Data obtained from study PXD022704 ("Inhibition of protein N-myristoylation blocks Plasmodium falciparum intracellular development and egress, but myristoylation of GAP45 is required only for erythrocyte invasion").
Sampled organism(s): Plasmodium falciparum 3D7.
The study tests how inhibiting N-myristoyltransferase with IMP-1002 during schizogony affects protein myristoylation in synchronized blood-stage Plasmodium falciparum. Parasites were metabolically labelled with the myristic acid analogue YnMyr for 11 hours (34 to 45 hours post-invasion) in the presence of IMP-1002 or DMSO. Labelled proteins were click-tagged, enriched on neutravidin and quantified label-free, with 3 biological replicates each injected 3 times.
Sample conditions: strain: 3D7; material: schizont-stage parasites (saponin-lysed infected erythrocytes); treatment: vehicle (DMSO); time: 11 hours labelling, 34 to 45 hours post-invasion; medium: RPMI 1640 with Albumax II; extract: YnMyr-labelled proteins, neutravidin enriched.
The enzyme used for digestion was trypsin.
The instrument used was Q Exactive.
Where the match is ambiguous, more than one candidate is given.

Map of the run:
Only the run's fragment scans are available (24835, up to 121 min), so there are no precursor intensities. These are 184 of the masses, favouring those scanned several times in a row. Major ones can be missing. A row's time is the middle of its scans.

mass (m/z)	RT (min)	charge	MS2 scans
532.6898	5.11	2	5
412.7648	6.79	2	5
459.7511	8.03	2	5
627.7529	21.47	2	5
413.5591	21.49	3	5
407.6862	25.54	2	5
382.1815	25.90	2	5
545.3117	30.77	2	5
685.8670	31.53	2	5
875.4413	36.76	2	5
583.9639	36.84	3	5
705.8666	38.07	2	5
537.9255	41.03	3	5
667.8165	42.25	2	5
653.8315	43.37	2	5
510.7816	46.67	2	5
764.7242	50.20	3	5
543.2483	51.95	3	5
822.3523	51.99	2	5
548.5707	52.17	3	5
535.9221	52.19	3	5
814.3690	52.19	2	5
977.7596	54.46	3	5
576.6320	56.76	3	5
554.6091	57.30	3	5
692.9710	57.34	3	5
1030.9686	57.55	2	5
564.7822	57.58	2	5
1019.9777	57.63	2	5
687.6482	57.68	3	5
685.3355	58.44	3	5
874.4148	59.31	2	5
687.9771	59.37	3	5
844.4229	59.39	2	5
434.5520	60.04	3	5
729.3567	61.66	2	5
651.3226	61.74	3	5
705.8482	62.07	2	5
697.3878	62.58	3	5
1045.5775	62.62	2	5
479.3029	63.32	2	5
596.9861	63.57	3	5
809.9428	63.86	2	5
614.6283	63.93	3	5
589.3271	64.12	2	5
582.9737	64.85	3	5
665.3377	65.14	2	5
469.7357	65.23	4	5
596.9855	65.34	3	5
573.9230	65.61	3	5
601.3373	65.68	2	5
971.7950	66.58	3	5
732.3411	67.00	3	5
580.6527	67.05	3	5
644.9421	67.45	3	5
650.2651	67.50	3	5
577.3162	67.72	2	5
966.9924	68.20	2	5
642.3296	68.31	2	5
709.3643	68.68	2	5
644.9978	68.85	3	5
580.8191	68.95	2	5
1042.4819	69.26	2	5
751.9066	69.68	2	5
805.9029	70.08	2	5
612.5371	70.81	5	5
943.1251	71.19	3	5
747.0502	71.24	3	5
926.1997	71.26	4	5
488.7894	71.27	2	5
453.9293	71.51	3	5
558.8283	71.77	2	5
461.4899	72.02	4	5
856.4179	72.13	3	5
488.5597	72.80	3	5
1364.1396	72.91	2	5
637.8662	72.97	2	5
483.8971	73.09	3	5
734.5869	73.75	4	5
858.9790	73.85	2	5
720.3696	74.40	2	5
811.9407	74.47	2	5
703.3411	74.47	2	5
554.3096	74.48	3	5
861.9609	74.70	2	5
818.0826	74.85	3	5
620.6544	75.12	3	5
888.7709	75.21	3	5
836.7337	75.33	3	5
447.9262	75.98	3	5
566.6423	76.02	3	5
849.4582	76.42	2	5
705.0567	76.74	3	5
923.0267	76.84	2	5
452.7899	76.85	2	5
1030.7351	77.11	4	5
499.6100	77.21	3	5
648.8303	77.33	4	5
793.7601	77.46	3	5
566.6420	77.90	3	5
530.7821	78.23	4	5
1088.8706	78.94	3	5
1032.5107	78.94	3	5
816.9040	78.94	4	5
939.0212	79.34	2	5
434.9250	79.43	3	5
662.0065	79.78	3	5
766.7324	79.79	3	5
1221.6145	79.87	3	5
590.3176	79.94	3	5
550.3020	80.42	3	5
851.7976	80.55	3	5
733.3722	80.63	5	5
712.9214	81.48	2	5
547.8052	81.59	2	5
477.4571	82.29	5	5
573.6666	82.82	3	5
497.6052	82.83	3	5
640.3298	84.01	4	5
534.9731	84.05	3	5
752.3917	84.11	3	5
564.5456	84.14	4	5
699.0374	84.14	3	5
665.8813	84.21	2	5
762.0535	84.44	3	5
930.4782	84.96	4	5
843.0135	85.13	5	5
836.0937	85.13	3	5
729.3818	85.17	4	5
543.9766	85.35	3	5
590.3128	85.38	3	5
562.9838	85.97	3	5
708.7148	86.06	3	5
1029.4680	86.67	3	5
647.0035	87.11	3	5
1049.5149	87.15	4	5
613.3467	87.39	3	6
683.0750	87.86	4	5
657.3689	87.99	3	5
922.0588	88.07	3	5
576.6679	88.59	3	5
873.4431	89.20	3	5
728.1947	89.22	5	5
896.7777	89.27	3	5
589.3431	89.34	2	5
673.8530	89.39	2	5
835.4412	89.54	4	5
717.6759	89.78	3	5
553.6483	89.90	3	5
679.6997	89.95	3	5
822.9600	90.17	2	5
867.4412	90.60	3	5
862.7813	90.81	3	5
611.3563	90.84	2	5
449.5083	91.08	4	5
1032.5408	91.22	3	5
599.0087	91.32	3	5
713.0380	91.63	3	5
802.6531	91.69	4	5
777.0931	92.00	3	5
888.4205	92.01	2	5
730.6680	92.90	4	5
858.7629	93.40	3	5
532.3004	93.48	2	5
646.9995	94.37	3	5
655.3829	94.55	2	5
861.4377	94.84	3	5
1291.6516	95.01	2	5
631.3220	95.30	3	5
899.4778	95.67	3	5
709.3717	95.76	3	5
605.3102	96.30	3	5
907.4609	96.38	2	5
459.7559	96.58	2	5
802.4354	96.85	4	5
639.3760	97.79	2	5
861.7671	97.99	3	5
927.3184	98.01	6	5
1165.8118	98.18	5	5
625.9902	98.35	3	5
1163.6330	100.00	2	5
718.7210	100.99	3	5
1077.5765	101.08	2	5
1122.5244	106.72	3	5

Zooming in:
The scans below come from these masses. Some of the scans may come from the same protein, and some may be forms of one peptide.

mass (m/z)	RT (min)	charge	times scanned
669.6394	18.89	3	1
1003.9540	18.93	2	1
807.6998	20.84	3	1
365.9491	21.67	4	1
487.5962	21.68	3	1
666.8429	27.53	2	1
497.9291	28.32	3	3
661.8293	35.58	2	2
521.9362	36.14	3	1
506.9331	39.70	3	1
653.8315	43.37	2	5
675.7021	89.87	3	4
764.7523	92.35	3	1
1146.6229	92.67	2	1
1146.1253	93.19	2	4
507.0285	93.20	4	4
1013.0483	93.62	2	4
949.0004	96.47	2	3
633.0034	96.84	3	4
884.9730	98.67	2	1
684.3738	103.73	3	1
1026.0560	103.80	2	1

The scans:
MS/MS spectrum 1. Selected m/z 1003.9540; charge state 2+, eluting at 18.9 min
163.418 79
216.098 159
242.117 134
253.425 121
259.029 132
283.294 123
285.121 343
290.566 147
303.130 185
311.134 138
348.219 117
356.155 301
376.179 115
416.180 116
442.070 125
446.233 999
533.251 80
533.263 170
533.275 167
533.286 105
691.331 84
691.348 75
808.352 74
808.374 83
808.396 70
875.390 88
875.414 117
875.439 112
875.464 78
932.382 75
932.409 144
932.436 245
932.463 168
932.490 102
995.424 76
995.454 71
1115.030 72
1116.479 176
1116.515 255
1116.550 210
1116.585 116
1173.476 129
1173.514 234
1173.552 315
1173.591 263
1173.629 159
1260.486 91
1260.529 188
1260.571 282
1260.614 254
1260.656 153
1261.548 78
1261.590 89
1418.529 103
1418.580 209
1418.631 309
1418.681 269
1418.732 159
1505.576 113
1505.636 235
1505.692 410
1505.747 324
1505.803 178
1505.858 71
Identified fragments:
m/z 446.233: y4
m/z 533.263: y5
m/z 691.331: y7
m/z 875.414: y9
m/z 932.436: y10
m/z 1116.515: y12
m/z 1173.552: y13
m/z 1260.571: y14
m/z 1418.631: y16
m/z 1505.692: y17
m/z 216.098: b3
m/z 303.130: b4
m/z 808.374: y18-H2O²⁺
m/z 285.121: b4-H2O
m/z 356.155: b5-H2O
m/z 995.424: precursor-NH3²⁺
Match: SGASAQSGTSGPSGPSGTSPSSR
Probability: 99%
Also possible: n/a
Source protein: Merozoite surface protein 1 (MSP1, Q8I0U8)

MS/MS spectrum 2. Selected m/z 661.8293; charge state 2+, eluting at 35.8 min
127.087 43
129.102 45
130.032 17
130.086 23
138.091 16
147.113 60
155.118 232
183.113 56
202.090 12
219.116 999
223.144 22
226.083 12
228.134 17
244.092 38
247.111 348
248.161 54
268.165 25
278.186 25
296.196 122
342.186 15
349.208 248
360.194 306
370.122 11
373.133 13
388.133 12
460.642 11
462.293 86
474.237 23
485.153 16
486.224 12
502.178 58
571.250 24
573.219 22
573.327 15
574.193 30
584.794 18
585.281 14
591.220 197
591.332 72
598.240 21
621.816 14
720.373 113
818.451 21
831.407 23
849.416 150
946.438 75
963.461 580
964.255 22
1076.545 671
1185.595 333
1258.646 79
Identified fragments:
m/z 147.113: y1
m/z 248.161: y2
m/z 349.208: y3
m/z 462.293: y4
m/z 591.332: y5
m/z 720.373: y6
m/z 849.416: y7
m/z 963.461: y8
m/z 1076.545: y9
m/z 247.111: b2
m/z 360.194: b3
m/z 474.237: b4
m/z 129.102: y1-H2O
m/z 130.086: y1-NH3
m/z 573.327: y5-H2O
m/z 831.407: y7-H2O
m/z 946.438: y8-NH3
m/z 183.113: b2-CH4SO
m/z 296.196: b3-CH4SO
m/z 342.186: b3-H2O
m/z 219.116: a2
m/z 226.083: NE-H2O internal
m/z 228.134: LN internal
m/z 244.092: NE internal
m/z 370.122: EEE-H2O internal
m/z 373.133: NEE internal
m/z 388.133: EEE internal
m/z 502.178: NEEE internal
Match: M[Oxidation]VLNEEEITTK
Probability: 99%
Also possible: n/a
Source protein: Merozoite surface protein 1 (MSP1, Q8I0U8)

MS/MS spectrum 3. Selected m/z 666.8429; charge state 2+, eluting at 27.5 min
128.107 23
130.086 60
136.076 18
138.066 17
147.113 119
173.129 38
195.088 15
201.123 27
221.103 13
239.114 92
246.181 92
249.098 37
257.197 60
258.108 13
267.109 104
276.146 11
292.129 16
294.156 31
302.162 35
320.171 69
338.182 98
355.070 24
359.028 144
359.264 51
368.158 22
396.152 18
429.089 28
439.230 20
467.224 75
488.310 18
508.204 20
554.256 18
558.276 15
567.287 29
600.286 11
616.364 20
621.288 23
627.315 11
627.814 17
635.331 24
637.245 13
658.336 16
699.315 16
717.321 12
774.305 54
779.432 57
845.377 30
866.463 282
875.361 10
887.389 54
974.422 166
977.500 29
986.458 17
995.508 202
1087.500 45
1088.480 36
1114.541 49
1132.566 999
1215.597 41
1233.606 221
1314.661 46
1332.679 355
Identified fragments:
m/z 147.113: y1
m/z 246.181: y2
m/z 359.264: y3
m/z 488.310: y4
m/z 616.364: y5
m/z 779.432: y6
m/z 866.463: y7
m/z 995.508: y8
m/z 1132.566: y9
m/z 1233.606: y10
m/z 201.123: b2
m/z 338.182: b3
m/z 467.224: b4
m/z 554.256: b5
m/z 717.321: b6
m/z 845.377: b7
m/z 974.422: b8
m/z 1087.500: b9
m/z 130.086: y1-NH3
m/z 977.500: y8-H2O
m/z 1114.541: y9-H2O
m/z 558.276: y9-NH3²⁺
m/z 1215.597: y10-H2O
m/z 320.171: b3-H2O
m/z 699.315: b6-H2O
m/z 173.129: a2
m/z 439.230: a4
m/z 658.336: precursor-NH3²⁺
m/z 1332.679: precursor
m/z 221.103: TH-H2O internal
m/z 239.114: TH internal
m/z 249.098: HE-H2O internal
m/z 258.108: QE internal
m/z 267.109: HE internal
m/z 292.129: YQ internal
m/z 368.158: THE internal
m/z 508.204: ESYQ internal
m/z 136.076: imm. Y
Match: VTHESYQELVK
Probability: 99%
Also possible: n/a
Source protein: Merozoite surface protein 1 (MSP1, Q8I0U8)

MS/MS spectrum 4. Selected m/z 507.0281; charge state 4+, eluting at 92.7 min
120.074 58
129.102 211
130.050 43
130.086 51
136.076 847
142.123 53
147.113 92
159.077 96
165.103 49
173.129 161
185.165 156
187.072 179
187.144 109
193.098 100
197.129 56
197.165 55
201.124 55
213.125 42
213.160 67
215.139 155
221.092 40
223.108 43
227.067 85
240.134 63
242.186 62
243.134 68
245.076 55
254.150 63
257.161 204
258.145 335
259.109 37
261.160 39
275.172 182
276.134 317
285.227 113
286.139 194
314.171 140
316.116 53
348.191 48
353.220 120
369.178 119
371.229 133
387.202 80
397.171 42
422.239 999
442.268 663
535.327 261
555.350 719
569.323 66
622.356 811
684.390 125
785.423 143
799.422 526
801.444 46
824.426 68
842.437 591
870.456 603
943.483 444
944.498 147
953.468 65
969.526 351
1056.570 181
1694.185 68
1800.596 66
Identified fragments:
m/z 147.113: y1
m/z 275.172: y2
m/z 422.239: y3
m/z 535.327: y4
m/z 622.356: y5
m/z 785.423: y6
m/z 842.437: y7
m/z 943.483: y8
m/z 1056.570: y9
m/z 242.186: b2
m/z 371.229: b3
m/z 442.268: b4
m/z 555.350: b5
m/z 684.390: b6
m/z 799.422: b7
m/z 870.456: b8
m/z 969.526: b9
m/z 129.102: y1-H2O
m/z 130.086: y1-NH3
m/z 257.161: y2-H2O
m/z 258.145: y2-NH3
m/z 824.426: y7-H2O
m/z 569.323: y10-H2O²⁺
m/z 353.220: b3-H2O
m/z 213.125: b4-NH3²⁺
m/z 159.077: TG internal
m/z 173.129: SL-CO internal
m/z 185.165: VL-CO internal
m/z 187.072: DA internal
m/z 187.144: LT-CO internal
m/z 193.098: GY-CO internal
m/z 197.129: LT-H2O internal
m/z 201.124: SL internal
m/z 213.160: VL internal
m/z 215.139: LT internal
m/z 221.092: GY internal
m/z 227.067: ED-H2O internal
m/z 243.134: LE internal
m/z 245.076: ED internal
m/z 261.160: LF internal
m/z 276.134: FQ internal
m/z 286.139: DAV internal
m/z 314.171: LEA internal
m/z 316.116: EDA internal
m/z 348.191: SLF internal
m/z 136.076: imm. Y
Match: KLEALEDAVLTGYSLFQK
Probability: 99%
Also possible: n/a
Source protein: Merozoite surface protein 1 (MSP1, Q8I0U8)

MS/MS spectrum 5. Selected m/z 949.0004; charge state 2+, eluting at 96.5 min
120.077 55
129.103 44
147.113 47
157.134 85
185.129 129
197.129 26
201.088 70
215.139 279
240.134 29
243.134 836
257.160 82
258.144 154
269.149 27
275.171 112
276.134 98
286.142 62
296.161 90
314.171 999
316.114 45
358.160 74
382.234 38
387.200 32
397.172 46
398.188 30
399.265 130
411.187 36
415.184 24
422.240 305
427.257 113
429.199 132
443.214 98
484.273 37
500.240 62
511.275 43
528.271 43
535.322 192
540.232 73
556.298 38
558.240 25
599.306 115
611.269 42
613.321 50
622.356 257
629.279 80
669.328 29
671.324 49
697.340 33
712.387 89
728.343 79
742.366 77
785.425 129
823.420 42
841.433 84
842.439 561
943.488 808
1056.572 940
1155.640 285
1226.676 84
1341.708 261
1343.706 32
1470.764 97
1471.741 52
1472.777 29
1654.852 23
Relative to scan 4, the neutral mass is about 128.10 Da lighter. Recurring here: scan 4's y2, y3, y4, y5, y6, y7, y8 and y9. Shifted by that mass: scan 4's b3 to 243.134 (b2 here), b4 to 314.171 (b3 here), b5 to 427.257 (b4 here), b6 to 556.298 (b5 here), b7 to 671.324 (b6 here).
Identified fragments:
m/z 147.113: y1
m/z 275.171: y2
m/z 422.240: y3
m/z 535.322: y4
m/z 622.356: y5
m/z 785.425: y6
m/z 842.439: y7
m/z 943.488: y8
m/z 1056.572: y9
m/z 1155.640: y10
m/z 1226.676: y11
m/z 1341.708: y12
m/z 243.134: b2
m/z 314.171: b3
m/z 427.257: b4
m/z 556.298: b5
m/z 671.324: b6
m/z 742.366: b7
m/z 841.433: b8
m/z 129.103: y1-H2O
m/z 257.160: y2-H2O
m/z 258.144: y2-NH3
m/z 296.161: b3-H2O
m/z 823.420: b8-H2O
m/z 215.139: a2
m/z 157.134: AL-CO internal
m/z 185.129: AL internal
m/z 201.088: EA internal
m/z 276.134: FQ internal
m/z 286.142: DAV internal
m/z 316.114: EDA internal
m/z 358.160: LED internal
m/z 415.184: EDAV internal
m/z 429.199: ALED internal
m/z 443.214: EALE internal
Match: LEALEDAVLTGYSLFQK
Probability: 90%
Also possible: LEALEDAVLTGYSIFQK (10%)
Mass alone cannot separate the I and L versions.
Source protein: Merozoite surface protein 1 (MSP1, Q8I0U8)

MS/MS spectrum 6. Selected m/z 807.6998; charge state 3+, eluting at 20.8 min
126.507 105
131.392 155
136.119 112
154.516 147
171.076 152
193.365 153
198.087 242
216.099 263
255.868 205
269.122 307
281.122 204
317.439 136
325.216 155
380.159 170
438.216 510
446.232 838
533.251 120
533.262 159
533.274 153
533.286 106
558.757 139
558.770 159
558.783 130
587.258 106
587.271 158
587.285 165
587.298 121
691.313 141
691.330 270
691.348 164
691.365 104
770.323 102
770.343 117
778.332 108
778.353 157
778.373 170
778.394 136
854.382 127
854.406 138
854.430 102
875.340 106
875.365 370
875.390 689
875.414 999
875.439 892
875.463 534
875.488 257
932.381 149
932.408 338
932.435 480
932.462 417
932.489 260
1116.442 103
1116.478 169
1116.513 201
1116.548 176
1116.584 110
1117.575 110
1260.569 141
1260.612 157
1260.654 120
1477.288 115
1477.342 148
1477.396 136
Relative to scan 1, this peptide measures about 414.18 Da heavier. The peaks in common include that scan's y4, y5, y7, y9, y10, y12 and y14.
Identified fragments:
m/z 446.232: y4
m/z 533.262: y5
m/z 691.330: y7
m/z 778.373: y8
m/z 875.414: y9
m/z 438.216: y9²⁺
m/z 932.435: y10
m/z 1116.513: y12
m/z 558.770: y12²⁺
m/z 587.285: y13²⁺
m/z 1260.569: y14
m/z 216.099: b3
m/z 198.087: b3-H2O
m/z 269.122: b4-H2O
m/z 770.343: b10-H2O
Match: GASAQSGASAQSGTSGPSGPSGTSPSSR
Probability: 90%
Also possible: n/a
Source protein: Merozoite surface protein 1 (MSP1, Q8I0U8)

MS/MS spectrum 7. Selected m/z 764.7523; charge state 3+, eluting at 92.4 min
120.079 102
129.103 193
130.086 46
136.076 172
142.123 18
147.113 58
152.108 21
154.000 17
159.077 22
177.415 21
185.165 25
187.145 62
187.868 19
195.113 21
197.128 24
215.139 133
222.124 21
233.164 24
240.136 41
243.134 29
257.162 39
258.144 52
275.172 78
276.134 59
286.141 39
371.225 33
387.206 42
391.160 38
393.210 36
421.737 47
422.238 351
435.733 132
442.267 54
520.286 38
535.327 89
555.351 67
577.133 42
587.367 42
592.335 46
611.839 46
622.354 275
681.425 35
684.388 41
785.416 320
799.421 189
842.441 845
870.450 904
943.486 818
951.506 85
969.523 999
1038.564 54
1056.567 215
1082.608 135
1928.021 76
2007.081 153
Identified fragments:
m/z 147.113: y1
m/z 371.225: b3
m/z 442.267: b4
m/z 555.351: b5
m/z 684.388: b6
m/z 799.421: b7
m/z 870.450: b8
m/z 435.733: b8²⁺
m/z 969.523: b9
m/z 1082.608: b10
m/z 592.335: b11²⁺
m/z 129.103: y1-H2O
m/z 130.086: y1-NH3
m/z 258.144: y2-H2O
m/z 951.506: b9-H2O
m/z 611.839: b12-H2O²⁺
m/z 159.077: TG internal
m/z 187.145: LT-CO internal
m/z 197.128: LT-H2O internal
m/z 215.139: LT internal
m/z 243.134: LE internal
m/z 286.141: DAV internal
m/z 120.079: imm. F
m/z 136.076: imm. Y
Match: KLEALEDAVLTGYSLFHKEK isolated at M+1
Probability: 99%
Also possible: n/a
Source protein: a variant or close relative of Merozoite surface protein 1 (MSP1, Q8I0U8)

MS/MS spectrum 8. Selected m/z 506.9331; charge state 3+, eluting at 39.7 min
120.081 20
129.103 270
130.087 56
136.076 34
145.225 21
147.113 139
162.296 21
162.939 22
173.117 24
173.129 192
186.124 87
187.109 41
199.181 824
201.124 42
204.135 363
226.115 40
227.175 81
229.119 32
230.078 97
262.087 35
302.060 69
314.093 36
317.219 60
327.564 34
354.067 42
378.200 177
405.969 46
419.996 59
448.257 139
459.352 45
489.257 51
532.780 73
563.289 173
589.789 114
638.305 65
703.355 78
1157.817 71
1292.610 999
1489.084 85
Identified fragments:
m/z 147.113: y1
m/z 204.135: y2
m/z 317.219: y3
m/z 448.257: y4
m/z 563.289: y5
m/z 589.789: y10²⁺
m/z 1292.610: y11
m/z 703.355: y12²⁺
m/z 227.175: b2
m/z 129.103: y1-H2O
m/z 130.087: y1-NH3
m/z 186.124: y2-H2O
m/z 187.109: y2-NH3
m/z 638.305: y11-NH3²⁺
m/z 199.181: a2
m/z 230.078: ND internal
Match: LINDDTKRDMLGK
Probability: 90%
Also possible: n/a
Source protein: a variant or close relative of Merozoite surface protein 1 (MSP1, Q8I0U8)

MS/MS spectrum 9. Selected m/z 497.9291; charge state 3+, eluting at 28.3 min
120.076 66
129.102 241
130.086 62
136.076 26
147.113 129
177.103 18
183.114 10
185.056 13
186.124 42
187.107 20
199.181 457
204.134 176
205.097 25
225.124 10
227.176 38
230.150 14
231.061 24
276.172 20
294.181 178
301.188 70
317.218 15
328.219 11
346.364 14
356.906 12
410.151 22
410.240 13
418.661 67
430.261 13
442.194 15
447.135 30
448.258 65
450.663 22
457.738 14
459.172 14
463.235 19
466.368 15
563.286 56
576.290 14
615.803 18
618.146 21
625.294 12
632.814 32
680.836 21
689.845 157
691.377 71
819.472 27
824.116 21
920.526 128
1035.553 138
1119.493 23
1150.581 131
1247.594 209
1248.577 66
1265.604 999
Identified fragments:
m/z 147.113: y1
m/z 204.134: y2
m/z 317.218: y3
m/z 576.290: y10²⁺
m/z 1265.604: y11
m/z 689.845: y12²⁺
m/z 227.176: b2
m/z 129.102: y1-H2O
m/z 130.086: y1-NH3
m/z 186.124: y2-H2O
m/z 187.107: y2-NH3
m/z 1247.594: y11-H2O
m/z 1248.577: y11-NH3
m/z 680.836: y12-H2O²⁺
m/z 199.181: a2
m/z 230.150: TK internal
m/z 231.061: DD internal
Match: LINDDTKIDM[Oxidation]LGK
Probability: 85%
Also possible: n/a
Source protein: a variant or close relative of Merozoite surface protein 1 (MSP1, Q8I0U8)

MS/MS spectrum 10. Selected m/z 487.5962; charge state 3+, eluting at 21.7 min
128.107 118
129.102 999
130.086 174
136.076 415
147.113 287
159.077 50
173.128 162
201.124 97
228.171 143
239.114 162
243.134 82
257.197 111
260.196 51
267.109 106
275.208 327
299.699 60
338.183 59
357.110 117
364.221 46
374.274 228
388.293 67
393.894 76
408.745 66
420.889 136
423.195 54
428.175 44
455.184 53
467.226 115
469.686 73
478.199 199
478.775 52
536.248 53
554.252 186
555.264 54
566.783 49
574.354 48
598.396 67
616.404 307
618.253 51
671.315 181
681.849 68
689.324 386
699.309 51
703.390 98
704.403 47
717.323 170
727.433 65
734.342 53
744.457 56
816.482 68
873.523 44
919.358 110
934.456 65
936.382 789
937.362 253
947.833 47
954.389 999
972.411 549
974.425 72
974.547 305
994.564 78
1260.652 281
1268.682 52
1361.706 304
Against scan 3, this peptide measures about 128.10 Da heavier. Shared peaks include scan 3's b2, b3, b4, b5, b6, b8 and y1. Shifted by that mass: that scan's y2 to 374.274 (y3 here), y4 to 616.404 (y5 here), y5 to 744.457 (y6 here), y7 to 994.564 (y8 here), y9 to 1260.652 (y10 here).
Identified fragments:
m/z 147.113: y1
m/z 275.208: y2
m/z 374.274: y3
m/z 616.404: y5
m/z 744.457: y6
m/z 994.564: y8
m/z 1260.652: y10
m/z 420.889: y10³⁺
m/z 1361.706: y11
m/z 201.124: b2
m/z 338.183: b3
m/z 467.226: b4
m/z 554.252: b5
m/z 717.323: b6
m/z 423.195: b7²⁺
m/z 974.425: b8
m/z 129.102: y1-H2O
m/z 130.086: y1-NH3
m/z 257.197: y2-H2O
m/z 598.396: y5-H2O
m/z 299.699: y5-H2O²⁺
m/z 727.433: y6-NH3
m/z 364.221: y6-NH3²⁺
m/z 536.248: b5-H2O
m/z 699.309: b6-H2O
m/z 173.128: a2
m/z 689.324: a6
m/z 136.076: imm. Y
Match: VTHESYQELVKK
Probability: 99%
Also possible: n/a
Source protein: Merozoite surface protein 1 (MSP1, Q8I0U8)

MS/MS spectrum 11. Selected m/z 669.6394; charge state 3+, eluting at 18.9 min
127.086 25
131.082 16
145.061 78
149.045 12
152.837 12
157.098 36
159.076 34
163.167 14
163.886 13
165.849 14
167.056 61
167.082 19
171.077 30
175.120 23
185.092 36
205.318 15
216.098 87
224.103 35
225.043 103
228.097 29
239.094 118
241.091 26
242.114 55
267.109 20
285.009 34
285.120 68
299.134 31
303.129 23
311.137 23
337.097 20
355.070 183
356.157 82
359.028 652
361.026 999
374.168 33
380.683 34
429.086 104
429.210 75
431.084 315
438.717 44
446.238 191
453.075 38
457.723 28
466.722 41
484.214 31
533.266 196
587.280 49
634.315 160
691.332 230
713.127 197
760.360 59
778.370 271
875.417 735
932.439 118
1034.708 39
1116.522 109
The same neutral mass as scan 1, at another charge and at about the same time. Recurring here: that scan's b3, b4, y4, y5, y7, y9, y10 and y12.
Identified fragments:
m/z 175.120: y1
m/z 446.238: y4
m/z 533.266: y5
m/z 634.315: y6
m/z 691.332: y7
m/z 778.370: y8
m/z 875.417: y9
m/z 932.439: y10
m/z 466.722: y10²⁺
m/z 1116.522: y12
m/z 587.280: y13²⁺
m/z 145.061: b2
m/z 216.098: b3
m/z 303.129: b4
m/z 374.168: b5
m/z 429.210: y4-NH3
m/z 760.360: y8-H2O
m/z 380.683: y8-H2O²⁺
m/z 457.723: y10-H2O²⁺
m/z 285.120: b4-H2O
m/z 356.157: b5-H2O
m/z 484.214: b6-H2O
m/z 131.082: AS-CO internal
m/z 157.098: PS-CO internal
m/z 159.076: AS internal
m/z 167.082: PS-H2O internal
m/z 185.092: PS internal
m/z 224.103: SGP-H2O internal
m/z 242.114: SGP internal
m/z 299.134: GPSG internal
Match: SGASAQSGTSGPSGPSGTSPSSR
Probability: 99%
Also possible: n/a
Source protein: Merozoite surface protein 1 (MSP1, Q8I0U8)

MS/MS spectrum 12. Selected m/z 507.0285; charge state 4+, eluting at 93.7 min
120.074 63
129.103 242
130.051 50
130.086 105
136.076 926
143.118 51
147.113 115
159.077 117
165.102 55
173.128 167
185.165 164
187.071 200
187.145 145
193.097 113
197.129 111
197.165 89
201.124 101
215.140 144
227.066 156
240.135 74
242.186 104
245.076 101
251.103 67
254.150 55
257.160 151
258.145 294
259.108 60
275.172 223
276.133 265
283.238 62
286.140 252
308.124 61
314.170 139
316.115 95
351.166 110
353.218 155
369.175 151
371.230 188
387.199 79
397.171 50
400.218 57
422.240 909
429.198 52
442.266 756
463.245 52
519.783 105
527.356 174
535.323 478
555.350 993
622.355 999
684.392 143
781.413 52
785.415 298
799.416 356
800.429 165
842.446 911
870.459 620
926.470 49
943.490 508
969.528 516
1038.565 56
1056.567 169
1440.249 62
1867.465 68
The same precursor as scan 4. The peaks in common include scan 4's y2, y3, y4, y5, y6, y7, y8 and y9.
Identified fragments:
m/z 147.113: y1
m/z 275.172: y2
m/z 422.240: y3
m/z 535.323: y4
m/z 622.355: y5
m/z 785.415: y6
m/z 842.446: y7
m/z 943.490: y8
m/z 1056.567: y9
m/z 242.186: b2
m/z 371.230: b3
m/z 442.266: b4
m/z 555.350: b5
m/z 684.392: b6
m/z 799.416: b7
m/z 400.218: b7²⁺
m/z 870.459: b8
m/z 969.528: b9
m/z 129.103: y1-H2O
m/z 130.086: y1-NH3
m/z 257.160: y2-H2O
m/z 258.145: y2-NH3
m/z 926.470: y8-NH3
m/z 463.245: y8-H2O²⁺
m/z 1038.565: y9-H2O
m/z 519.783: y9-H2O²⁺
m/z 353.218: b3-H2O
m/z 781.413: b7-H2O
m/z 527.356: a5
m/z 159.077: TG internal
m/z 173.128: SL-CO internal
m/z 187.071: DA internal
m/z 187.145: LT-CO internal
m/z 197.129: LT-H2O internal
m/z 201.124: SL internal
m/z 215.140: LT internal
m/z 227.066: ED-H2O internal
m/z 245.076: ED internal
m/z 251.103: YS internal
m/z 276.133: FQ internal
m/z 286.140: DAV internal
m/z 308.124: GYS internal
m/z 314.170: LEA internal
m/z 316.115: EDA internal
m/z 429.198: ALED internal
m/z 136.076: imm. Y
Match: KLEALEDAVLTGYSLFQK
Probability: 99%
Also possible: n/a
Source protein: Merozoite surface protein 1 (MSP1, Q8I0U8)

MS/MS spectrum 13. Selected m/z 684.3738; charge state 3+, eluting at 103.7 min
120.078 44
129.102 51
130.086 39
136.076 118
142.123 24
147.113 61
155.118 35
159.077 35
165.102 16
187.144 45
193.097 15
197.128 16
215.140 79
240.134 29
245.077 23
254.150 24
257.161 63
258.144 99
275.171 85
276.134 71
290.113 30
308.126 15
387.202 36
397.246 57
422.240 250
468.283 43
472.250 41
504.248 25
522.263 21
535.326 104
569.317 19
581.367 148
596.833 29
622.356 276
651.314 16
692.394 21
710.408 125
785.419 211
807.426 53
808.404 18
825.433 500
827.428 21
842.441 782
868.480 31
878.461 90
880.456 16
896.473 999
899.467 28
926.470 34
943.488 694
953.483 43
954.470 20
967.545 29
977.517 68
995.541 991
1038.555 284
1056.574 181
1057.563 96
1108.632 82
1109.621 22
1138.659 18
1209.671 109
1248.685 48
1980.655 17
Relative to scan 12, this peptide measures about 26.01 Da heavier. Shared peaks include scan 12's y2, y3, y4, y5, y6, y7, y8 and y9. Moved by the same mass: scan 12's b3 to 397.246, b4 to 468.283, b5 to 581.367, b6 to 710.408, b7 to 825.433.
Identified fragments:
m/z 147.113: y1
m/z 275.171: y2
m/z 422.240: y3
m/z 535.326: y4
m/z 622.356: y5
m/z 785.419: y6
m/z 842.441: y7
m/z 943.488: y8
m/z 472.250: y8²⁺
m/z 1056.574: y9
m/z 155.118: b1
m/z 397.246: b3
m/z 468.283: b4
m/z 581.367: b5
m/z 710.408: b6
m/z 825.433: b7
m/z 896.473: b8
m/z 995.541: b9
m/z 1108.632: b10
m/z 1209.671: b11
m/z 129.102: y1-H2O
m/z 130.086: y1-NH3
m/z 257.161: y2-H2O
m/z 258.144: y2-NH3
m/z 926.470: y8-NH3
m/z 1038.555: y9-H2O
m/z 569.317: y10-H2O²⁺
m/z 692.394: b6-H2O
m/z 807.426: b7-H2O
m/z 808.404: b7-NH3
m/z 878.461: b8-H2O
m/z 596.833: b11-NH3²⁺
m/z 1248.685: b12-H2O
m/z 880.456: b16-NH3²⁺
m/z 868.480: a8
m/z 967.545: a9
m/z 159.077: TG internal
m/z 187.144: LT-CO internal
m/z 197.128: LT-H2O internal
m/z 215.140: LT internal
m/z 245.077: ED internal
m/z 276.134: FQ internal
m/z 290.113: GYS-H2O internal
m/z 308.126: GYS internal
m/z 120.078: imm. F
m/z 136.076: imm. Y
Match: [Delta:H(2)C(2)]-KLEALEDAVLTGYSLFQK
Probability: 90%
Also possible: n/a
Source protein: Merozoite surface protein 1 (MSP1, Q8I0U8)

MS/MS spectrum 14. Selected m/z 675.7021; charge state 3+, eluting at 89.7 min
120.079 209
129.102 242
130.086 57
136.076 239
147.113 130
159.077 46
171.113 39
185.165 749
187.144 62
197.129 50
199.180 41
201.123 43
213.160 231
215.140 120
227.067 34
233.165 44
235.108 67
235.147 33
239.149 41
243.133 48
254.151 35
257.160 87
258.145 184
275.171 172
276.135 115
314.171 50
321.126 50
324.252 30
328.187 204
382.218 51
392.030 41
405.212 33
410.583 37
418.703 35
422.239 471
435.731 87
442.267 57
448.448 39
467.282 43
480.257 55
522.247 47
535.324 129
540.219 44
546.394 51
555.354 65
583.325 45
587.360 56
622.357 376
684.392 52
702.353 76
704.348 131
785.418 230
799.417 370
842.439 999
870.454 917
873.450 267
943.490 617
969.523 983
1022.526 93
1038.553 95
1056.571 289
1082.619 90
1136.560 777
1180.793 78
Same neutral mass as scan 12, at another charge, but 4 min earlier. The peaks in common include scan 12's y2, y3, y4, y5, y6, y7, y8 and y9.
Identified fragments:
m/z 147.113: y1
m/z 275.171: y2
m/z 422.239: y3
m/z 535.324: y4
m/z 622.357: y5
m/z 785.418: y6
m/z 842.439: y7
m/z 943.490: y8
m/z 1056.571: y9
m/z 442.267: b4
m/z 555.354: b5
m/z 684.392: b6
m/z 799.417: b7
m/z 870.454: b8
m/z 435.731: b8²⁺
m/z 969.523: b9
m/z 1082.619: b10
m/z 129.102: y1-H2O
m/z 130.086: y1-NH3
m/z 257.160: y2-H2O
m/z 258.145: y2-NH3
m/z 405.212: y3-NH3
m/z 1038.553: y9-H2O
m/z 583.325: b11-H2O²⁺
m/z 159.077: TG internal
m/z 171.113: AV internal
m/z 185.165: VL-CO internal
m/z 187.144: LT-CO internal
m/z 197.129: LT-H2O internal
m/z 201.123: SL internal
m/z 213.160: VL internal
m/z 215.140: LT internal
m/z 243.133: LE internal
m/z 276.135: FQ internal
m/z 314.171: LEA internal
m/z 120.079: imm. F
m/z 136.076: imm. Y
Match: KLEALEDAVLTGYSLFQK
Probability: 99%
Also possible: n/a
Source protein: Merozoite surface protein 1 (MSP1, Q8I0U8)

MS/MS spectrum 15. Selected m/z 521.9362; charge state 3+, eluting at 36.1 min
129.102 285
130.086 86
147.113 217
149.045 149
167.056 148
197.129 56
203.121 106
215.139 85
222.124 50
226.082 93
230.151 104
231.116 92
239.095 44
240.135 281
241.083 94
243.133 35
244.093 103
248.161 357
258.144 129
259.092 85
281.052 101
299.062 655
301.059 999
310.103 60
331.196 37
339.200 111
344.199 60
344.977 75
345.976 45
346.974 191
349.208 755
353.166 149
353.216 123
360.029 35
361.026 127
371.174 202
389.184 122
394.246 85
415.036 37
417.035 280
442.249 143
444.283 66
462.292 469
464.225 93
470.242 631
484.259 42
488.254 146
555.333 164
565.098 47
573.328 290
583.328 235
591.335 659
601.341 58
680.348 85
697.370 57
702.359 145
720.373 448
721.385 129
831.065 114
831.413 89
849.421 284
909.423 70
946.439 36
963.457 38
Compared with scan 2, the neutral mass is about 241.14 Da heavier. Recurring here: scan 2's y1, y2, y3, y4, y5, y6, y7 and y8. Shifted by that mass: scan 2's b2 to 488.254 (b4 here), b3 to 601.341 (b5 here).
Identified fragments:
m/z 147.113: y1
m/z 248.161: y2
m/z 349.208: y3
m/z 462.292: y4
m/z 591.335: y5
m/z 720.373: y6
m/z 849.421: y7
m/z 963.457: y8
m/z 258.144: b2
m/z 389.184: b3
m/z 488.254: b4
m/z 601.341: b5
m/z 129.102: y1-H2O
m/z 130.086: y1-NH3
m/z 331.196: y3-H2O
m/z 444.283: y4-H2O
m/z 573.328: y5-H2O
m/z 831.413: y7-H2O
m/z 946.439: y8-NH3
m/z 240.135: b2-H2O
m/z 371.174: b3-H2O
m/z 470.242: b4-H2O
m/z 583.328: b5-H2O
m/z 697.370: b6-H2O
m/z 230.151: a2
m/z 197.129: IT-H2O internal
m/z 203.121: MV-CO internal
m/z 215.139: IT internal
m/z 226.082: NE-H2O internal
m/z 231.116: MV internal
m/z 241.083: EE-H2O internal
m/z 243.133: EI internal
m/z 244.093: NE internal
m/z 259.092: EE internal
m/z 344.199: MVL internal
Match: EKMVLNEEEITTK
Probability: 99%
Also possible: n/a
Source protein: Merozoite surface protein 1 (MSP1, Q8I0U8)

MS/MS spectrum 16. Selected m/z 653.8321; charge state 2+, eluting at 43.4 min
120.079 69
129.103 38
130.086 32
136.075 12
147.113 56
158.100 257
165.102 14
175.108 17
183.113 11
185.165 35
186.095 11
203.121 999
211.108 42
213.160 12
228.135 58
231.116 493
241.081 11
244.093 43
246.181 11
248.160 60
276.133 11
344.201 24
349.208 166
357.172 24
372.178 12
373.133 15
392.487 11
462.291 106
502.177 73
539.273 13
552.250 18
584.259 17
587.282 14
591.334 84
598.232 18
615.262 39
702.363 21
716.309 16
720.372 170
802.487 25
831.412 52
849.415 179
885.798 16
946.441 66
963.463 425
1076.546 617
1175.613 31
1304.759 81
Compared with scan 2, this peptide measures about 15.99 Da lighter. The peaks in common include that scan's y2, y3, y4, y5, y6, y7, y8 and y9. Moved by the same mass: scan 2's b2 to 231.116, b3 to 344.201.
Identified fragments:
m/z 147.113: y1
m/z 248.160: y2
m/z 349.208: y3
m/z 462.291: y4
m/z 591.334: y5
m/z 720.372: y6
m/z 849.415: y7
m/z 963.463: y8
m/z 1076.546: y9
m/z 1175.613: y10
m/z 231.116: b2
m/z 344.201: b3
m/z 587.282: b5
m/z 129.103: y1-H2O
m/z 130.086: y1-NH3
m/z 702.363: y6-H2O
m/z 831.412: y7-H2O
m/z 946.441: y8-NH3
m/z 203.121: a2
m/z 185.165: VL-CO internal
m/z 213.160: VL internal
m/z 228.135: LN internal
m/z 244.093: NE internal
m/z 372.178: EEI internal
m/z 373.133: NEE internal
m/z 502.177: NEEE internal
Match: MVLNEEEITTK
Probability: 99%
Also possible: n/a
Source protein: Merozoite surface protein 1 (MSP1, Q8I0U8)

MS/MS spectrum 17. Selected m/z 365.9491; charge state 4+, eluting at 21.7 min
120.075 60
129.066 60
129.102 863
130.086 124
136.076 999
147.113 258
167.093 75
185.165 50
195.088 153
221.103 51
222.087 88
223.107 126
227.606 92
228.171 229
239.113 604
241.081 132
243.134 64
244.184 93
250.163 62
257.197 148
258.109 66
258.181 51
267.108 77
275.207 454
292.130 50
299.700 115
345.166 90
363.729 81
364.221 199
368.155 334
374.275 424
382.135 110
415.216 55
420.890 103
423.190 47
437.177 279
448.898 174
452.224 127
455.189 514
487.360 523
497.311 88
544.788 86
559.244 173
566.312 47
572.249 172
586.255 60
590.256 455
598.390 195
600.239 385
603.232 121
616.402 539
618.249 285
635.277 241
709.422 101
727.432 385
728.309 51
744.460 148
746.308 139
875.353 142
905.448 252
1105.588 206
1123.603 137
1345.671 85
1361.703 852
Same neutral mass as scan 10, at another charge and at about the same time. Shared peaks include that scan's b7²⁺, y1, y2, y3, y5, y6, y10³⁺ and y11.
Identified fragments:
m/z 147.113: y1
m/z 275.207: y2
m/z 374.275: y3
m/z 487.360: y4
m/z 244.184: y4²⁺
m/z 616.402: y5
m/z 744.460: y6
m/z 1123.603: y9
m/z 420.890: y10³⁺
m/z 1361.703: y11
m/z 423.190: b7²⁺
m/z 129.102: y1-H2O
m/z 130.086: y1-NH3
m/z 257.197: y2-H2O
m/z 258.181: y2-NH3
m/z 598.390: y5-H2O
m/z 299.700: y5-H2O²⁺
m/z 727.432: y6-NH3
m/z 363.729: y6-H2O²⁺
m/z 364.221: y6-NH3²⁺
m/z 1105.588: y9-H2O
m/z 221.103: TH-H2O internal
m/z 228.171: VK internal
m/z 239.113: TH internal
m/z 243.134: EL internal
m/z 258.109: QE internal
m/z 267.108: HE internal
m/z 292.130: YQ internal
m/z 368.155: THE internal
m/z 455.189: THES internal
m/z 136.076: imm. Y
Match: VTHESYQELVKK
Probability: 99%
Also possible: n/a
Source protein: Merozoite surface protein 1 (MSP1, Q8I0U8)

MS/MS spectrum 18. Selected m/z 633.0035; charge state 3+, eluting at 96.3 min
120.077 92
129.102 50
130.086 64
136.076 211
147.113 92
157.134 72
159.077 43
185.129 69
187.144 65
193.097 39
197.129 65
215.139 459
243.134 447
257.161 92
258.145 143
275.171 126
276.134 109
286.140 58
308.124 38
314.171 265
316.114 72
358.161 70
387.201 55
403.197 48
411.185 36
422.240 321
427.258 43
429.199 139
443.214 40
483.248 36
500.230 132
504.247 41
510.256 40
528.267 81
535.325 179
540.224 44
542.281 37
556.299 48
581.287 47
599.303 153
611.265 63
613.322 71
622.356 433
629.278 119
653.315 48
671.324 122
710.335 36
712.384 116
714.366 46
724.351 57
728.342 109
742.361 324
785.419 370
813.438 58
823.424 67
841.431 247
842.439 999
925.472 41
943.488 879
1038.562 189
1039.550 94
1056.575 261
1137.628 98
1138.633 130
Same neutral mass as scan 5, in a different charge state and at about the same time. Recurring here: scan 5's y2, y3, y4, y5, y6, y7, y8 and y9.
Identified fragments:
m/z 147.113: y1
m/z 275.171: y2
m/z 422.240: y3
m/z 535.325: y4
m/z 622.356: y5
m/z 785.419: y6
m/z 842.439: y7
m/z 943.488: y8
m/z 1056.575: y9
m/z 243.134: b2
m/z 314.171: b3
m/z 427.258: b4
m/z 556.299: b5
m/z 671.324: b6
m/z 742.361: b7
m/z 841.431: b8
m/z 129.102: y1-H2O
m/z 130.086: y1-NH3
m/z 257.161: y2-H2O
m/z 258.145: y2-NH3
m/z 925.472: y8-H2O
m/z 1038.562: y9-H2O
m/z 1039.550: y9-NH3
m/z 1137.628: y10-H2O
m/z 653.315: b6-H2O
m/z 724.351: b7-H2O
m/z 823.424: b8-H2O
m/z 215.139: a2
m/z 714.366: a7
m/z 813.438: a8
m/z 157.134: AL-CO internal
m/z 159.077: TG internal
m/z 185.129: AL internal
m/z 276.134: FQ internal
m/z 286.140: DAV internal
m/z 308.124: GYS internal
m/z 316.114: EDA internal
m/z 358.161: LED internal
m/z 429.199: ALED internal
m/z 443.214: EALE internal
m/z 136.076: imm. Y
m/z 1138.633: y10-H2O isotope
Match: LEALEDAVLTGYSLFQK
Probability: 90%
Also possible: LEALEDAVLTGYSIFQK (10%)
Mass alone cannot separate the I and L versions.
Source protein: Merozoite surface protein 1 (MSP1, Q8I0U8)

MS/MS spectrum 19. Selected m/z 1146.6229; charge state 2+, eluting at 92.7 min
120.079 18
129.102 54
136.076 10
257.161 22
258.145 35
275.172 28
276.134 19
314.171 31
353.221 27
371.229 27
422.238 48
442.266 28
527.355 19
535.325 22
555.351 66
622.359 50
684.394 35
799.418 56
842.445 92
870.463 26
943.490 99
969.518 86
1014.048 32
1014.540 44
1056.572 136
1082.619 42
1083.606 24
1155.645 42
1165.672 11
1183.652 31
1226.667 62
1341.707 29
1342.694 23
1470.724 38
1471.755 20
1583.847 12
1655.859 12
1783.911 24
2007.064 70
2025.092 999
Identified fragments:
m/z 371.229: b3
m/z 442.266: b4
m/z 555.351: b5
m/z 684.394: b6
m/z 799.418: b7
m/z 870.463: b8
m/z 969.518: b9
m/z 1082.619: b10
m/z 1183.652: b11
m/z 129.102: y1-H2O
m/z 258.145: y2-H2O
m/z 353.221: b3-H2O
m/z 527.355: a5
m/z 120.079: imm. F
m/z 136.076: imm. Y
Match: KLEALEDAVLTGYSLFHKEK isolated at M+1
Probability: 90%
Also possible: n/a
Source protein: a variant or close relative of Merozoite surface protein 1 (MSP1, Q8I0U8)

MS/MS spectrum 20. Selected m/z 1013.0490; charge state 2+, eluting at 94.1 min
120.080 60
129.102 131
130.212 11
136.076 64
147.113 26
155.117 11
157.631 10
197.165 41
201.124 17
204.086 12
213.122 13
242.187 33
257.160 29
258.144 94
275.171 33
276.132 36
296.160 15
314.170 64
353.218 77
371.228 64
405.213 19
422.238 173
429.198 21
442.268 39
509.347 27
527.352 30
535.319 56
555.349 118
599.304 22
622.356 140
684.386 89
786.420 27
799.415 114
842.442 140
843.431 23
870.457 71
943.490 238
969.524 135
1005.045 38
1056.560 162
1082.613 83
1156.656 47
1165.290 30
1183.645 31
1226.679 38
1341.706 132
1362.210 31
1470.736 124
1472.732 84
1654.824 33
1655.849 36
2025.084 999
Same neutral mass as scan 4, in a different charge state. Recurring here: scan 4's y1, y2, y3, y4, y5, y7, y8 and y9.
Identified fragments:
m/z 147.113: y1
m/z 275.171: y2
m/z 422.238: y3
m/z 535.319: y4
m/z 622.356: y5
m/z 842.442: y7
m/z 943.490: y8
m/z 1056.560: y9
m/z 1226.679: y11
m/z 1341.706: y12
m/z 1470.736: y13
m/z 242.187: b2
m/z 371.228: b3
m/z 442.268: b4
m/z 555.349: b5
m/z 684.386: b6
m/z 799.415: b7
m/z 870.457: b8
m/z 969.524: b9
m/z 1082.613: b10
m/z 1183.645: b11
m/z 129.102: y1-H2O
m/z 257.160: y2-H2O
m/z 258.144: y2-NH3
m/z 405.213: y3-NH3
m/z 353.218: b3-H2O
m/z 527.352: a5
m/z 2025.084: precursor
m/z 201.124: SL internal
m/z 276.132: FQ internal
m/z 296.160: LEA-H2O internal
m/z 314.170: LEA internal
m/z 429.198: ALED internal
m/z 120.080: imm. F
m/z 136.076: imm. Y
Match: KLEALEDAVLTGYSLFQK
Probability: 99%
Also possible: n/a
Source protein: Merozoite surface protein 1 (MSP1, Q8I0U8)

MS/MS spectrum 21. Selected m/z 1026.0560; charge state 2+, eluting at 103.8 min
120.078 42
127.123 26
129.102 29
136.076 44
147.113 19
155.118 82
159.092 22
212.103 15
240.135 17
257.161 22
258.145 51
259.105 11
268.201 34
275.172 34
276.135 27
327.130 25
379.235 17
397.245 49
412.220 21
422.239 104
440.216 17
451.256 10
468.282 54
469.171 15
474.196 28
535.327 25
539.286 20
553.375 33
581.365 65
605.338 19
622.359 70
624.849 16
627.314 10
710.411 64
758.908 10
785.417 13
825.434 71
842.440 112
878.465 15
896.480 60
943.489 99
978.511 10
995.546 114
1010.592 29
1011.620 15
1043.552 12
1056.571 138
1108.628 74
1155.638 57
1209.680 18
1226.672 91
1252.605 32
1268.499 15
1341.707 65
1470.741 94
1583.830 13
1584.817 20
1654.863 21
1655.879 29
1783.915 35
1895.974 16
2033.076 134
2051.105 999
The same neutral mass as scan 13, at another charge and at about the same time. Recurring here: scan 13's y2, y3, y4, y5, y6, y7, y8 and y9.
Identified fragments:
m/z 147.113: y1
m/z 275.172: y2
m/z 422.239: y3
m/z 535.327: y4
m/z 622.359: y5
m/z 785.417: y6
m/z 842.440: y7
m/z 943.489: y8
m/z 1056.571: y9
m/z 1155.638: y10
m/z 1226.672: y11
m/z 1341.707: y12
m/z 1470.741: y13
m/z 1583.830: y14
m/z 1654.863: y15
m/z 1783.915: y16
m/z 155.118: b1
m/z 268.201: b2
m/z 397.245: b3
m/z 468.282: b4
m/z 581.365: b5
m/z 710.411: b6
m/z 825.434: b7
m/z 896.480: b8
m/z 995.546: b9
m/z 1108.628: b10
m/z 1209.680: b11
m/z 605.338: b11²⁺
m/z 758.908: b14²⁺
m/z 129.102: y1-H2O
m/z 257.161: y2-H2O
m/z 258.145: y2-NH3
m/z 379.235: b3-H2O
m/z 451.256: b4-NH3
m/z 878.465: b8-H2O
m/z 978.511: b9-NH3
m/z 624.849: b12-H2O²⁺
m/z 127.123: a1
m/z 553.375: a5
m/z 2051.105: precursor
m/z 276.135: FQ internal
m/z 120.078: imm. F
m/z 136.076: imm. Y
m/z 1655.879: y15 isotope
Match: [Delta:H(2)C(2)]-KLEALEDAVLTGYSLFQK
Probability: 90%
Also possible: n/a
Source protein: Merozoite surface protein 1 (MSP1, Q8I0U8)

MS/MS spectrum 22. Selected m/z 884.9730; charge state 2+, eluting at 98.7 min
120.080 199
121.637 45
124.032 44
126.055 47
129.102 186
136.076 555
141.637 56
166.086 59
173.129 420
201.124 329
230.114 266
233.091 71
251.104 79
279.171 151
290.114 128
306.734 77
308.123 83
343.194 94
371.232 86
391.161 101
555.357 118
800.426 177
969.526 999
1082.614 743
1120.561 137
Against scan 4, the neutral mass is about 256.15 Da lighter. The peaks in common include that scan's b3, b5 and b9. Moved by the same mass: scan 4's y3 to 166.086 (y1 here), y4 to 279.171 (y2 here), y9 to 800.426 (y7 here).
Identified fragments:
m/z 166.086: y1
m/z 279.171: y2
m/z 800.426: y7
m/z 371.232: b3
m/z 555.357: b5
m/z 969.526: b9
m/z 1082.614: b10
m/z 173.129: SL-CO internal
m/z 201.124: SL internal
m/z 251.104: YS internal
m/z 290.114: GYS-H2O internal
m/z 308.123: GYS internal
m/z 120.080: imm. F
m/z 136.076: imm. Y
Match: KLEALEDAVLTGYSLF
Probability: 90%
Also possible: n/a
Source protein: Merozoite surface protein 1 (MSP1, Q8I0U8)

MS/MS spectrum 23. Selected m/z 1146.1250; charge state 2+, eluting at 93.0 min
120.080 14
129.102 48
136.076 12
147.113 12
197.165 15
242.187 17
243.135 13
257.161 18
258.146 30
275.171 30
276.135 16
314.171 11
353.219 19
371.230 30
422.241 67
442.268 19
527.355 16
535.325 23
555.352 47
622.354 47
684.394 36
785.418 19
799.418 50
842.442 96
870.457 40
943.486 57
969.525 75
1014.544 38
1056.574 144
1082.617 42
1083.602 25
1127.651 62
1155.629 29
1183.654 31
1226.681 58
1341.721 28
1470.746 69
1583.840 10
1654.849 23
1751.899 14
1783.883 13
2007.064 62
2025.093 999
Relative to scan 22, this peptide measures about 522.30 Da heavier. The peaks in common include that scan's b3, b5, b9 and b10.
Identified fragments:
m/z 147.113: y1
m/z 242.187: b2
m/z 371.230: b3
m/z 442.268: b4
m/z 555.352: b5
m/z 684.394: b6
m/z 799.418: b7
m/z 870.457: b8
m/z 969.525: b9
m/z 1082.617: b10
m/z 1183.654: b11
m/z 129.102: y1-H2O
m/z 258.146: y2-H2O
m/z 353.219: b3-H2O
m/z 527.355: a5
m/z 120.080: imm. F
m/z 136.076: imm. Y
Match: KLEALEDAVLTGYSLFHKEK
Probability: 90%
Also possible: n/a
Source protein: a variant or close relative of Merozoite surface protein 1 (MSP1, Q8I0U8)

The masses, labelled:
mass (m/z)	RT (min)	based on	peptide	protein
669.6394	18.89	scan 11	SGASAQSGTSGPSGPSGTSPSSR	MSP1
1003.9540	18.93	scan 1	SGASAQSGTSGPSGPSGTSPSSR	MSP1
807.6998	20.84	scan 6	GASAQSGASAQSGTSGPSGPSGTSPSSR	MSP1
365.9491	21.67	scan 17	VTHESYQELVKK	MSP1
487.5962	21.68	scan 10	VTHESYQELVKK	MSP1
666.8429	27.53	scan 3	VTHESYQELVK	MSP1
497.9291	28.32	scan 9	LINDDTKIDM[Oxidation]LGK	a variant or close relative of MSP1
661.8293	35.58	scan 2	M[Oxidation]VLNEEEITTK	MSP1
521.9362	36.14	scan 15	EKMVLNEEEITTK	MSP1
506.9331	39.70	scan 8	LINDDTKRDMLGK	a variant or close relative of MSP1
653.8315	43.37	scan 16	MVLNEEEITTK	MSP1
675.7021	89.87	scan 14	KLEALEDAVLTGYSLFQK	MSP1
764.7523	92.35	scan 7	KLEALEDAVLTGYSLFHKEK isolated at M+1	a variant or close relative of MSP1
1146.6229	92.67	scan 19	KLEALEDAVLTGYSLFHKEK isolated at M+1	a variant or close relative of MSP1
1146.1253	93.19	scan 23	KLEALEDAVLTGYSLFHKEK	a variant or close relative of MSP1
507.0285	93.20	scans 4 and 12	KLEALEDAVLTGYSLFQK	MSP1
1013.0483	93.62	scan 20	KLEALEDAVLTGYSLFQK	MSP1
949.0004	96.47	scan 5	LEALEDAVLTGYSLFQK	MSP1
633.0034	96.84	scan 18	LEALEDAVLTGYSLFQK	MSP1
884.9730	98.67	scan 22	KLEALEDAVLTGYSLF	MSP1
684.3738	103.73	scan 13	[Delta:H(2)C(2)]-KLEALEDAVLTGYSLFQK	MSP1
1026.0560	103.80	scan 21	[Delta:H(2)C(2)]-KLEALEDAVLTGYSLFQK	MSP1

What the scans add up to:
- Scans 1, 2, 3, 4, 5, 6, 7, 8, 9, 10, 11, 12, 13, 14, 15, 16, 17, 18, 19, 20, 21, 22 and 23: 12 peptides of Merozoite surface protein 1 (MSP1, Q8I0U8) or of its close relatives.